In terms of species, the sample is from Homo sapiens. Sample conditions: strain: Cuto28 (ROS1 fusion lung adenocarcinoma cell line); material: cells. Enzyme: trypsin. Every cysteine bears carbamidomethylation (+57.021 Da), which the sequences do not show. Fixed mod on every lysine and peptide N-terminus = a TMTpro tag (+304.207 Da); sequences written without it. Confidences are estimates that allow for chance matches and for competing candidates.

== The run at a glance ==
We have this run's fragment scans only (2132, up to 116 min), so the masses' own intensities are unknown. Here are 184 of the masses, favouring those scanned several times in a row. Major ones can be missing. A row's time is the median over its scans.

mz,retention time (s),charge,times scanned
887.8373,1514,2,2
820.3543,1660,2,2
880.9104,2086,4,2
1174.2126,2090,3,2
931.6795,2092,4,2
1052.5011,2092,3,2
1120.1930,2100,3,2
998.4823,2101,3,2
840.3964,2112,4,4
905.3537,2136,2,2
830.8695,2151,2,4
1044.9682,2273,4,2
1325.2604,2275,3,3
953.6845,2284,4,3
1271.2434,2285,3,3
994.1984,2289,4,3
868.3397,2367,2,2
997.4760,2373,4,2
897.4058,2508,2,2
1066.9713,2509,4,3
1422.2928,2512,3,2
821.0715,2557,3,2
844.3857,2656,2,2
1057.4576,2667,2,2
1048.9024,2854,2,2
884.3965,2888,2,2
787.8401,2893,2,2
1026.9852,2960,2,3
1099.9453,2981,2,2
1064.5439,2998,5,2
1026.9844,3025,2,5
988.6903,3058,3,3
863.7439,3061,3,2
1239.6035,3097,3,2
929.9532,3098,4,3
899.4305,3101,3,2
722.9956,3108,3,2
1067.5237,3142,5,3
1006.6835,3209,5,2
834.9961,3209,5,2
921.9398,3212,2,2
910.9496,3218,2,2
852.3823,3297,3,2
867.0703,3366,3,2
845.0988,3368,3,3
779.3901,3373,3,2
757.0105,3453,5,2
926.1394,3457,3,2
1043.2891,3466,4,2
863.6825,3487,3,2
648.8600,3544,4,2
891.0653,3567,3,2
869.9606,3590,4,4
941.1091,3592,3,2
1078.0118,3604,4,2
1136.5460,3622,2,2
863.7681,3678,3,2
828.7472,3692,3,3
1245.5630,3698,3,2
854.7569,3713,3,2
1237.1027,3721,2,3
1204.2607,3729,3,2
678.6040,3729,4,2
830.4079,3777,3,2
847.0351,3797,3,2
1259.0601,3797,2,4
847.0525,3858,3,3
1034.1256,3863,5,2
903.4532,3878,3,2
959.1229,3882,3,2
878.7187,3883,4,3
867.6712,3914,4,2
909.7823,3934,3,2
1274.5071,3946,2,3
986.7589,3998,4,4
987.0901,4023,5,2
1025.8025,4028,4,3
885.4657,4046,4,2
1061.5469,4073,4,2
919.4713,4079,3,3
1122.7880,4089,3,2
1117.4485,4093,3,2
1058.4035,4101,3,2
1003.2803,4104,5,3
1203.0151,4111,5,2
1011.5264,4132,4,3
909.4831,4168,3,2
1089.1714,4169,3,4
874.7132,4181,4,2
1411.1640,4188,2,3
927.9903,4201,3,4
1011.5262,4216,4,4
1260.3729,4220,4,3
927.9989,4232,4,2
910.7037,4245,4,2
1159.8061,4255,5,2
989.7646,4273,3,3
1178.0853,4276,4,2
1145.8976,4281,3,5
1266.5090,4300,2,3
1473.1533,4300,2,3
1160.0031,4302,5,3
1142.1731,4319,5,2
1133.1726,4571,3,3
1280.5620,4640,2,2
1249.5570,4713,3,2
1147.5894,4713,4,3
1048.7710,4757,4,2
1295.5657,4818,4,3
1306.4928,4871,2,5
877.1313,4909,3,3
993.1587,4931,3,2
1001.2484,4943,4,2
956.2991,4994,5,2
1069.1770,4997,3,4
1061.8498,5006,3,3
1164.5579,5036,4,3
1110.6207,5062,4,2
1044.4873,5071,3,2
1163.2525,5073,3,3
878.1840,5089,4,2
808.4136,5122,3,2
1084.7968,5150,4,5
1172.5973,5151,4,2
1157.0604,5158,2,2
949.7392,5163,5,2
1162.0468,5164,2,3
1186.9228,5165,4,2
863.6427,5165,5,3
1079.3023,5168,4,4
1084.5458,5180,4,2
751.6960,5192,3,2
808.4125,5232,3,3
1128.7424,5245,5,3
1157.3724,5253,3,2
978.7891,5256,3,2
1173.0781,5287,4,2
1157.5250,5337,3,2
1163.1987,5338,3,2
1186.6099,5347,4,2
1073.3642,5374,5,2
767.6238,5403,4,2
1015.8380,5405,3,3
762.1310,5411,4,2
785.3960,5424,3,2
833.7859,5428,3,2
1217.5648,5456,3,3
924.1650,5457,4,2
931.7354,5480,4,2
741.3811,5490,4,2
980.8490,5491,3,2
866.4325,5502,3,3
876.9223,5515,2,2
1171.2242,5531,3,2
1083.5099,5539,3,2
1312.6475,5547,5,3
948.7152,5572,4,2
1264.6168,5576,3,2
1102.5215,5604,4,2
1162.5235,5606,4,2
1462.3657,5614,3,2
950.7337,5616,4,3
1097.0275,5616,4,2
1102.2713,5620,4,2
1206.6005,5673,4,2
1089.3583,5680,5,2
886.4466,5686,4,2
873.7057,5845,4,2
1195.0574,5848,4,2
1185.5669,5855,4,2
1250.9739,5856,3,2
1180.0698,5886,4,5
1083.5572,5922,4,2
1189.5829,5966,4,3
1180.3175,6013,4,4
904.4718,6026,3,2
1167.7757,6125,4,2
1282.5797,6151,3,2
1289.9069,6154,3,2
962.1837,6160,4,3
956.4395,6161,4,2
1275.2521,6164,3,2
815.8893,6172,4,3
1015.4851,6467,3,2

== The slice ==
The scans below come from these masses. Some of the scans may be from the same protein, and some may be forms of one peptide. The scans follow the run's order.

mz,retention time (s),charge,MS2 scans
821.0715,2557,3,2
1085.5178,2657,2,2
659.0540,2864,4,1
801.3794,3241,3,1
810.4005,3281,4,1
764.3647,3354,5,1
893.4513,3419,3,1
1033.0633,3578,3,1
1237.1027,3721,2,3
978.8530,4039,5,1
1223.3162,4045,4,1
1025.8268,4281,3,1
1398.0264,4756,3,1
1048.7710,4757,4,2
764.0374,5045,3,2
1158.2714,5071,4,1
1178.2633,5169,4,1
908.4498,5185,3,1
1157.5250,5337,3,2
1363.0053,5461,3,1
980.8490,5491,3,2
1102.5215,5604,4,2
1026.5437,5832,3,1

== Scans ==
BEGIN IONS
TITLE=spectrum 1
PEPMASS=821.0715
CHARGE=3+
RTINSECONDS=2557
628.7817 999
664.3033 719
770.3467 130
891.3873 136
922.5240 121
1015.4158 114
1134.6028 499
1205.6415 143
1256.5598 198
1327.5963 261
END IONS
Candidate peptides:
#1 SQY(ph)HDLQAPDNQQTK, highly likely
From: SH2 domain-containing protein 4A (SH2D4A, Q9H788)
Peaks accounted for: 922.5240 (y5), 1134.6028 (y7), 1205.6415 (y8), 1015.4158 (b5), 1256.5598 (b7), 628.7817 (b7++), 1327.5963 (b8), 664.3033 (b8++), 770.3467 (b10++), 891.3873 (b12++)

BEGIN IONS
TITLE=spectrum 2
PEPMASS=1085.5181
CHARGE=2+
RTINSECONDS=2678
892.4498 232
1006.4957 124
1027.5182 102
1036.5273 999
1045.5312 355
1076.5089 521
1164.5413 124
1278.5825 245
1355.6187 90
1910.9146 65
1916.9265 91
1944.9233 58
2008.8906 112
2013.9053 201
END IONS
Candidate peptides:
#1 MQNHGYENPTY(ph)K, highly likely
From: Amyloid beta precursor like protein 2 (APLP2, Q06481)
Peaks accounted for: 892.4498 (y4), 1006.4957 (y5), 1355.6187 (y8), 1164.5413 (b7), 1278.5825 (b8), 1036.5273 (parent-H3PO4++), 1076.5089 (parent-H2O++)

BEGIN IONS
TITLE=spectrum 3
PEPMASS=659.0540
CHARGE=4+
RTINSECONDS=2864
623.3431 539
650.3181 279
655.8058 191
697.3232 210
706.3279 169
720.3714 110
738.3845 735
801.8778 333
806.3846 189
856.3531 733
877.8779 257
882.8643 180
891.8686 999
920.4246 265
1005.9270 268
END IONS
Candidate peptides:
#1 ANHSSHQEDTY(ph)GALDFTLSR, highly likely
From: Protein transport protein Sec16A (SEC16A, O15027)
Peaks accounted for: 623.3431 (y5), 738.3845 (y6), 655.8058 (b9++), 706.3279 (b10++), 856.3531 (b12++), 891.8686 (b13++), 1005.9270 (b15++), 720.3714 (y6-H2O), 697.3232 (b10-H2O++), 882.8643 (b13-H2O++)

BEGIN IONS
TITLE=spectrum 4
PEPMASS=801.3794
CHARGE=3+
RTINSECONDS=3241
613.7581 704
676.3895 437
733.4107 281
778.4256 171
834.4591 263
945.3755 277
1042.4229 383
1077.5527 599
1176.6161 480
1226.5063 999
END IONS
Candidate peptides:
#1 NVSAGTQDVPSPPSDY(ph)VER, highly likely
From: Occludin (OCLN, Q16625)
Peaks accounted for: 945.3755 (y7), 1042.4229 (y8), 1226.5063 (y10), 613.7581 (y10++), 676.3895 (b4), 733.4107 (b5), 834.4591 (b6), 1077.5527 (b8), 1176.6161 (b9)

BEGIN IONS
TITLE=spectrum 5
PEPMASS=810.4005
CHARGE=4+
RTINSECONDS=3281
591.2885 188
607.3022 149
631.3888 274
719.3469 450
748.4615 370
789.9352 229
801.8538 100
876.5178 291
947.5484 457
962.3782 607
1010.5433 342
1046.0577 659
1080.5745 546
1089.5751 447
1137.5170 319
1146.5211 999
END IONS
Candidate peptides:
#1 SLGSVQAPSYGARPVSSAASVY(ph)AGAGGSGSR, highly likely
From: Keratin, type I cytoskeletal 18 (KRT18, P05783) (or a close relative)
Peaks accounted for: 591.2885 (y7), 719.3469 (y9), 962.3782 (y10), 1146.5211 (y24++), 748.4615 (b5), 876.5178 (b6), 947.5484 (b7), 789.9352 (b13++), 1010.5433 (b18++), 1046.0577 (b19++), 1089.5751 (b20++), 1137.5170 (y24-H2O++), 1080.5745 (b20-H2O++)

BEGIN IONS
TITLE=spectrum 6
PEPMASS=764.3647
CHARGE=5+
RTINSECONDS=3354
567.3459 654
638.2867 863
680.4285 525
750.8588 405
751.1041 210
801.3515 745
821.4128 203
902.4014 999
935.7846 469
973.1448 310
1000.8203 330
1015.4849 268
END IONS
Candidate peptides:
#1 VYLCNQDENHKHAQDY(ph)VLTYNYEGR, highly likely
From: Desmocollin-2 (DSC2, Q02487)
Peaks accounted for: 638.2867 (y5), 801.3515 (y6), 902.4014 (y7), 1015.4849 (y8), 567.3459 (b2), 680.4285 (b3)

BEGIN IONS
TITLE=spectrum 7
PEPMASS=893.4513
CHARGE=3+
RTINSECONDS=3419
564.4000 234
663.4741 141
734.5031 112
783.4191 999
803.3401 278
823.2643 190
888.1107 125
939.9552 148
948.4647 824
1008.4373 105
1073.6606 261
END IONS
Candidate peptides:
#1 TYVDPHTY(ph)EDPNQAVLK, highly likely
From: Ephrin type-A receptor 2 (EPHA2, P29317)
Peaks accounted for: 564.4000 (y2), 663.4741 (y3), 734.5031 (y4), 1073.6606 (y7), 948.4647 (y13++), 783.4191 (b4), 803.3401 (b10++), 1008.4373 (b14++), 939.9552 (y13-NH3++), 823.2643 (internal-PHTY(ph)ED)

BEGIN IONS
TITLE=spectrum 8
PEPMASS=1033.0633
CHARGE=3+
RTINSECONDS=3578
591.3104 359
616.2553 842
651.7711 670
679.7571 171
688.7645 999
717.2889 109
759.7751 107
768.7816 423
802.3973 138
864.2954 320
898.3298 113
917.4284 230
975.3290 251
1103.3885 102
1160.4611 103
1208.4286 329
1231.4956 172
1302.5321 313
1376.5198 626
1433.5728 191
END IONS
Candidate peptides:
#1 DGGGPGGDY(ph)AAMGACPASEQGY(ph)EEMR, highly likely
From: Receptor tyrosine-protein kinase erbB-3 (ERBB3, P21860)
Peaks accounted for: 864.2954 (y6), 1208.4286 (y9), 1376.5198 (y11), 688.7645 (y11++), 768.7816 (y12++), 898.3298 (y15++), 591.3104 (b4), 802.3973 (b7), 917.4284 (b8), 1160.4611 (b9), 1231.4956 (b10), 1302.5321 (b11), 1433.5728 (b12), 975.3290 (y7-NH3), 1103.3885 (y8-H2O), 679.7571 (y11-H2O++), 759.7751 (y12-H2O++)

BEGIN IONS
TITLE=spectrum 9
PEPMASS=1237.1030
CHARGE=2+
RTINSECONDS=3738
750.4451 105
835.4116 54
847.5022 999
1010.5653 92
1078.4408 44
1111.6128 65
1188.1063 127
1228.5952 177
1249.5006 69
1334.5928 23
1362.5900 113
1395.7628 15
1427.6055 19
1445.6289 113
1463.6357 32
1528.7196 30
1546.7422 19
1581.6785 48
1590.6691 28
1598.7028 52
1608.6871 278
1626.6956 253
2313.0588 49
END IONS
Candidate peptides:
#1 GQESEY(ph)GNITYPPAMK, highly likely
From: Tyrosine-protein phosphatase non-receptor type 6 (PTPN6, P29350)
Peaks accounted for: 750.4451 (y4), 847.5022 (y5), 1010.5653 (y6), 1111.6128 (y7), 1395.7628 (y10), 835.4116 (b5), 1078.4408 (b6), 1249.5006 (b8), 1362.5900 (b9), 1463.6357 (b10), 1626.6956 (b11), 1445.6289 (b10-H2O), 1608.6871 (b11-H2O), 1334.5928 (a9), 1598.7028 (a11), 1188.1063 (parent-H3PO4++), 1228.5952 (parent-NH3++)

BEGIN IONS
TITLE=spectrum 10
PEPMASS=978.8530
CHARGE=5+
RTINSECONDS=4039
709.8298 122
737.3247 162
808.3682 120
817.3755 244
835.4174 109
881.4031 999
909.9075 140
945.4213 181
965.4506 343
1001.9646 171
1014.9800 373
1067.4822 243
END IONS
Candidate peptides:
#1 ADSQEPSHFDSQQPAVLEEEEVMIAHAHPQEVYNEY(ph)VPR, about even
#2 ADSQEPSHFDSQQPAVLEEEEVMIAHAHPQEVY(ph)NEYVPR, about even
From: Zinc transporter ZIP6 (SLC39A6, Q13433)
Peaks accounted for under the best match: 737.3247 (y11++), 909.9075 (y14++), 945.4213 (y15++), 1001.9646 (y16++), 1067.4822 (y17++), 835.4174 (b5), 709.8298 (b10++), 817.3755 (b12++), 881.4031 (b13++), 965.4506 (b15++), 1014.9800 (b16++), 808.3682 (b12-H2O++)

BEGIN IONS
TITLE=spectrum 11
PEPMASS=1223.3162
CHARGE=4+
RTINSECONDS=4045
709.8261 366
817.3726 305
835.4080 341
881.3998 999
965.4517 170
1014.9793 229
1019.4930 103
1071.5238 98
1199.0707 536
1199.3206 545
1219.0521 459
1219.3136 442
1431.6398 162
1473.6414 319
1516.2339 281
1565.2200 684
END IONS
Candidate peptides:
#1 ADSQEPSHFDSQQPAVLEEEEVMIAHAHPQEVY(ph)NEYVPR, less likely
#2 ADSQEPSHFDSQQPAVLEEEEVMIAHAHPQEVYNEY(ph)VPR, less likely
From: Zinc transporter ZIP6 (SLC39A6, Q13433), if the peptide is right
Peaks accounted for under the best match: 1473.6414 (y11), 1431.6398 (y23++), 1565.2200 (y26++), 835.4080 (b5), 1019.4930 (b7), 709.8261 (b10++), 817.3726 (b12++), 881.3998 (b13++), 965.4517 (b15++), 1014.9793 (b16++), 1071.5238 (b17++), 1219.0521 (parent-NH3++++), 1219.3136 (parent-NH3++++ iso1)

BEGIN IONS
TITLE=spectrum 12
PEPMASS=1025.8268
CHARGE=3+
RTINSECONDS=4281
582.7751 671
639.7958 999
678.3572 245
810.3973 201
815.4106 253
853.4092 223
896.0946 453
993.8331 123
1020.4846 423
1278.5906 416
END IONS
Candidate peptides:
#1 MQNHGYENPTY(ph)KYLEQMQI, less likely
#2 MQNHGYENPTYKY(ph)LEQMQI, less likely
From: Amyloid beta precursor like protein 2 (APLP2, Q06481), if the peptide is right
Peaks accounted for under the best match: 678.3572 (b3), 815.4106 (b4), 582.7751 (b7++), 1278.5906 (b8), 639.7958 (b8++)

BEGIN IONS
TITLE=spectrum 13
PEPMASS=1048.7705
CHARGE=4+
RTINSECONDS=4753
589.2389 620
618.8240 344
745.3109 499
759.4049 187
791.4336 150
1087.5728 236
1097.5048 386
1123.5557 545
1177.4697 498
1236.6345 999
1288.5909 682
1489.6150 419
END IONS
Candidate peptides:
#1 ENSGSSSIGIPIAVPTPSPPTIGPAAPGSAPGSQY(ph)GTMTR, about even
From: Isoform 3 of Abl interactor 1 (ABI1, Q8IZP0-3), if the peptide is right
Peaks accounted for: 1177.4697 (y10), 589.2389 (y10++), 1489.6150 (y14), 745.3109 (y14++), 1097.5048 (y22++), 1288.5909 (y26++), 1123.5557 (b9), 1236.6345 (b10)

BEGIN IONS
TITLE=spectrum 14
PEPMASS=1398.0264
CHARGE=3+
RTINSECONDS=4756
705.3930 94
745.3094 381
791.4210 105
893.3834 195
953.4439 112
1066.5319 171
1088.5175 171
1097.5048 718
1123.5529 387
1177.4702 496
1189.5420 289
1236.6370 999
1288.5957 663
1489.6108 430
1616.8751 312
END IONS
Candidate peptides:
#1 ENSGSSSIGIPIAVPTPSPPTIGPAAPGSAPGSQY(ph)GTMTR, highly likely
From: Isoform 3 of Abl interactor 1 (ABI1, Q8IZP0-3)
Peaks accounted for: 1177.4702 (y10), 1489.6108 (y14), 745.3094 (y14++), 893.3834 (y18++), 1097.5048 (y22++), 1189.5420 (y24++), 1288.5957 (y26++), 953.4439 (b7), 1066.5319 (b8), 1123.5529 (b9), 1236.6370 (b10), 1616.8751 (b14)

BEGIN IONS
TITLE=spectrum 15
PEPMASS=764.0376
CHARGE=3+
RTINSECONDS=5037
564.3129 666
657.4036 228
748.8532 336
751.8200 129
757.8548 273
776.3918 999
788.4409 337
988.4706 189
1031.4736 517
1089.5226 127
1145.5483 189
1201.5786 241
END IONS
Candidate peptides:
#1 CVPDPDTGLY(ph)MLQLAGR, highly likely
From: Epiplakin (EPPK1, P58107)
Peaks accounted for: 657.4036 (y6), 788.4409 (y7), 1031.4736 (y8), 1201.5786 (y10), 757.8548 (y13++), 564.3129 (b2), 776.3918 (b4), 988.4706 (b6), 1089.5226 (b7), 748.8532 (y13-H2O++), 1145.5483 (parent++)

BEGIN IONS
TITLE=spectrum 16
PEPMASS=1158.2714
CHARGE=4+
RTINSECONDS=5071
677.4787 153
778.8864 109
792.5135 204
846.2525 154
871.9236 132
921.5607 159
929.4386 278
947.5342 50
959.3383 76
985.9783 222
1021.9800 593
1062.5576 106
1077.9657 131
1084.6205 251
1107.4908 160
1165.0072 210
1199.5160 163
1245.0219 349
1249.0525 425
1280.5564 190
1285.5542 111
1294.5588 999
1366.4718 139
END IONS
Candidate peptides:
#1 SLEELADEHDLGEDIY(ph)DCVPCEDGGDDIYEDIIK, highly likely
From: Guanine nucleotide exchange factor VAV2 (VAV2, P52735)
Peaks accounted for: 677.4787 (y3), 792.5135 (y4), 921.5607 (y5), 1084.6205 (y6), 1021.9800 (y15++), 947.5342 (b6), 1062.5576 (b7), 778.8864 (b11++), 871.9236 (b13++), 929.4386 (b14++), 985.9783 (b15++), 1107.4908 (b16++), 1165.0072 (b17++), 1245.0219 (b18++), 1294.5588 (b19++), 1285.5542 (b19-H2O++)

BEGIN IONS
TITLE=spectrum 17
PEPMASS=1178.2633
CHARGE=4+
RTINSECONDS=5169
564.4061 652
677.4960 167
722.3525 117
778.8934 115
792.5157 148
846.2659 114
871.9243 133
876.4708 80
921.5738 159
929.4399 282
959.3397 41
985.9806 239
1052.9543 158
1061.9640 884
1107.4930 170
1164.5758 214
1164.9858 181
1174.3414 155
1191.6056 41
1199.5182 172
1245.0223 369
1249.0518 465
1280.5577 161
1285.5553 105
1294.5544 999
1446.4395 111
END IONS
Relative to scan 16, the neutral mass is about 79.97 Da heavier. Recurring here: that scan's b11++, b13++, b14++, b15++, b16++, b18++, b19++ and y4. Moved by the same mass, divided by the ion's charge: that scan's y6 to 1164.5758, y15++ to 1061.9640.
Candidate peptides:
#1 SLEELADEHDLGEDIY(ph)DCVPCEDGGDDIY(ph)EDIIK, highly likely
From: Guanine nucleotide exchange factor VAV2 (VAV2, P52735)
Peaks accounted for: 564.4061 (y2), 677.4960 (y3), 792.5157 (y4), 1164.5758 (y6), 1061.9640 (y15++), 1191.6056 (b8), 722.3525 (b10++), 778.8934 (b11++), 871.9243 (b13++), 929.4399 (b14++), 985.9806 (b15++), 1107.4930 (b16++), 1245.0223 (b18++), 1294.5544 (b19++), 1052.9543 (y15-H2O++), 1285.5553 (b19-H2O++)

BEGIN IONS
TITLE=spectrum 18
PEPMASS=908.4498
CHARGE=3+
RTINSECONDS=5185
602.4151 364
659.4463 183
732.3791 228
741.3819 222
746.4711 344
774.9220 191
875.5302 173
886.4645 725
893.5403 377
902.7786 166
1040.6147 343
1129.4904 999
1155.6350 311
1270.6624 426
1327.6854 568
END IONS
Candidate peptides:
#1 LALGSFFDDGPGIY(ph)TSCSK, almost certain
From: IQCJ-SCHIP1 readthrough transcript protein (IQCJ-SCHIP1, B3KU38) (or a close relative)
Peaks accounted for: 886.4645 (y5), 1129.4904 (y6), 602.4151 (b3), 659.4463 (b4), 746.4711 (b5), 893.5403 (b6), 1040.6147 (b7), 1155.6350 (b8), 1270.6624 (b9), 1327.6854 (b10), 875.5302 (b6-H2O), 902.7786 (parent-NH3+++)

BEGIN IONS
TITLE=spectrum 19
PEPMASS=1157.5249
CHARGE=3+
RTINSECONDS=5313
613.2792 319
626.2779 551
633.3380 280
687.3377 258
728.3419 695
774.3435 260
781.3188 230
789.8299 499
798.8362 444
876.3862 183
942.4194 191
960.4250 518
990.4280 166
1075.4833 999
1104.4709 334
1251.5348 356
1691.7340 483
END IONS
Candidate peptides:
#1 EAQY(ph)NNFSGNSLPEYPTVPSYPGSGQWP, about even
From: Secretory carrier-associated membrane protein 4 (SCAMP4, Q969E2), if the peptide is right
Peaks accounted for: 728.3419 (y7), 1075.4833 (y10), 876.3862 (b4), 990.4280 (b5), 1104.4709 (b6), 1251.5348 (b7), 613.2792 (y6-H2O), 960.4250 (y9-H2O), 1691.7340 (b12-H2O), 687.3377 (internal-PEYPTV)

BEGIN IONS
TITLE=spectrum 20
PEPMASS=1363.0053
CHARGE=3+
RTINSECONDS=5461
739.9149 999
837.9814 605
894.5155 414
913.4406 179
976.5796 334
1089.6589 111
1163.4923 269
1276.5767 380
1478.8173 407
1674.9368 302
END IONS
Candidate peptides:
#1 Y(ph)SSDPTGALTEDSIDDTFLPVPEYINQSVPK, about even
From: Epidermal growth factor receptor (EGFR, P00533), if the peptide is right
Peaks accounted for: 976.5796 (y6), 1089.6589 (y7), 1478.8173 (y10), 739.9149 (y10++), 1674.9368 (y12), 837.9814 (y12++), 894.5155 (y13++), 1163.4923 (b8), 1276.5767 (b9)

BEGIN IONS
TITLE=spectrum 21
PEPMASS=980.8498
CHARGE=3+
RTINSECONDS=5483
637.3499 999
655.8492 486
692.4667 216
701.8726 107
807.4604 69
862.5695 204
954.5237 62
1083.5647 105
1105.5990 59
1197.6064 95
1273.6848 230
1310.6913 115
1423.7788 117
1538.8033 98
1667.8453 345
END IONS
Candidate peptides:
#1 SLSQSFENLLDEPAY(ph)GLIQK, almost certain
From: Isoform 2 of TBC1 domain family member 15 (TBC1D15, Q8TC07-2) (or a close relative)
Peaks accounted for: 692.4667 (y3), 862.5695 (y5), 1105.5990 (y6), 1273.6848 (y8), 637.3499 (y8++), 701.8726 (y9++), 807.4604 (b5), 954.5237 (b6), 1083.5647 (b7), 1197.6064 (b8), 1310.6913 (b9), 1423.7788 (b10), 1538.8033 (b11), 1667.8453 (b12)

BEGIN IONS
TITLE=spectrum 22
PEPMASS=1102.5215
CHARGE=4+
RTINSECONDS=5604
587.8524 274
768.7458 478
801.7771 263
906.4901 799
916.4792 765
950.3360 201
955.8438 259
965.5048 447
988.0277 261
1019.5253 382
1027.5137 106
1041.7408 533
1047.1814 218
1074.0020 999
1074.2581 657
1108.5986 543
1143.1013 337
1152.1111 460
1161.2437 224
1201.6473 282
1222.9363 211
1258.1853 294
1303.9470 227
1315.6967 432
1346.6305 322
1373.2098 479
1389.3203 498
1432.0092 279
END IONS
Candidate peptides: not identified

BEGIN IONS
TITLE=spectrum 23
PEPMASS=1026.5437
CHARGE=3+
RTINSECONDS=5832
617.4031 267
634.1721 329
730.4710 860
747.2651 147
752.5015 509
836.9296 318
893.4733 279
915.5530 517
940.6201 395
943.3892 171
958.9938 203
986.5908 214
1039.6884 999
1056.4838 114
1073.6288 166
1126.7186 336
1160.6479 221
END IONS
Candidate peptides:
#1 VVNLPLVSSTY(ph)DLMSSAYLSTK via the M+1 peak, more likely than not
#2 VVNLPLVSST(ph)YDLMSSAYLSTK via the M+1 peak, less likely
#3 VVNLPLVSS(ph)TYDLMSSAYLSTK via the M+1 peak, less likely
From: Perilipin-2 (PLIN2, Q99541)
Peaks accounted for under the best match: 915.5530 (y5), 986.5908 (y6), 1073.6288 (y7), 1160.6479 (y8), 617.4031 (b3), 730.4710 (b4), 940.6201 (b6), 1039.6884 (b7), 1126.7186 (b8)

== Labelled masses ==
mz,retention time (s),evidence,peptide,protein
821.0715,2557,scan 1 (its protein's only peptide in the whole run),SQY(ph)HDLQAPDNQQTK,SH2D4A (rests on one peptide)
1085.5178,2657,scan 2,MQNHGYENPTY(ph)K,APLP2
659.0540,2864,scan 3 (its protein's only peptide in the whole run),ANHSSHQEDTY(ph)GALDFTLSR,SEC16A (rests on one peptide)
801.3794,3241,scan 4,NVSAGTQDVPSPPSDY(ph)VER,OCLN
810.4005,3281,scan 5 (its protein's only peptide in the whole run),SLGSVQAPSYGARPVSSAASVY(ph)AGAGGSGSR,KRT18 (or a close relative) (rests on one peptide)
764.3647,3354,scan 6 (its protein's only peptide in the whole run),VYLCNQDENHKHAQDY(ph)VLTYNYEGR,DSC2 (rests on one peptide)
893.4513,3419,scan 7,TYVDPHTY(ph)EDPNQAVLK,EPHA2
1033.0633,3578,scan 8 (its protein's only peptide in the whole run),DGGGPGGDY(ph)AAMGACPASEQGY(ph)EEMR,ERBB3 (rests on one peptide)
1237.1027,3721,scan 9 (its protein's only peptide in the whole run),GQESEY(ph)GNITYPPAMK,PTPN6 (rests on one peptide)
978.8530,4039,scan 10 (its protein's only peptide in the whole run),ADSQEPSHFDSQQPAVLEEEEVMIAHAHPQEVYNEY(ph)VPR (site uncertain),SLC39A6 (rests on one peptide)
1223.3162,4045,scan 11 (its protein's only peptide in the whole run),ADSQEPSHFDSQQPAVLEEEEVMIAHAHPQEVY(ph)NEYVPR (only a guess),"SLC39A6, if the peptide is right (rests on one peptide)"
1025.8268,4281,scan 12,MQNHGYENPTY(ph)KYLEQMQI (only a guess),"APLP2, if the peptide is right"
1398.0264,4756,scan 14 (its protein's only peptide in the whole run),ENSGSSSIGIPIAVPTPSPPTIGPAAPGSAPGSQY(ph)GTMTR,ABI1 (rests on one peptide)
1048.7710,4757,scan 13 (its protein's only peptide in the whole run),ENSGSSSIGIPIAVPTPSPPTIGPAAPGSAPGSQY(ph)GTMTR (uncertain),"ABI1, if the peptide is right (rests on one peptide)"
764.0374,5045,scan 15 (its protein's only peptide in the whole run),CVPDPDTGLY(ph)MLQLAGR,EPPK1 (rests on one peptide)
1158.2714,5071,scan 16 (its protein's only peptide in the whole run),SLEELADEHDLGEDIY(ph)DCVPCEDGGDDIYEDIIK,VAV2 (rests on one peptide)
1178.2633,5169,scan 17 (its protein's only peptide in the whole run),SLEELADEHDLGEDIY(ph)DCVPCEDGGDDIY(ph)EDIIK,VAV2 (rests on one peptide)
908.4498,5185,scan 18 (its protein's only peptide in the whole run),LALGSFFDDGPGIY(ph)TSCSK,IQCJ-SCHIP1 (or a close relative) (rests on one peptide)
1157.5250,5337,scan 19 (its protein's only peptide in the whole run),EAQY(ph)NNFSGNSLPEYPTVPSYPGSGQWP (uncertain),"SCAMP4, if the peptide is right (rests on one peptide)"
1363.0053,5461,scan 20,Y(ph)SSDPTGALTEDSIDDTFLPVPEYINQSVPK (uncertain),"EGFR, if the peptide is right"
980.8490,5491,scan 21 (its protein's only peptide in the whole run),SLSQSFENLLDEPAY(ph)GLIQK,TBC1D15 (or a close relative) (rests on one peptide)
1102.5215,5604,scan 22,unknown,-
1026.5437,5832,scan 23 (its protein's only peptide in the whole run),VVNLPLVSSTY(ph)DLMSSAYLSTK via the M+1 peak (site uncertain),PLIN2 (rests on one peptide)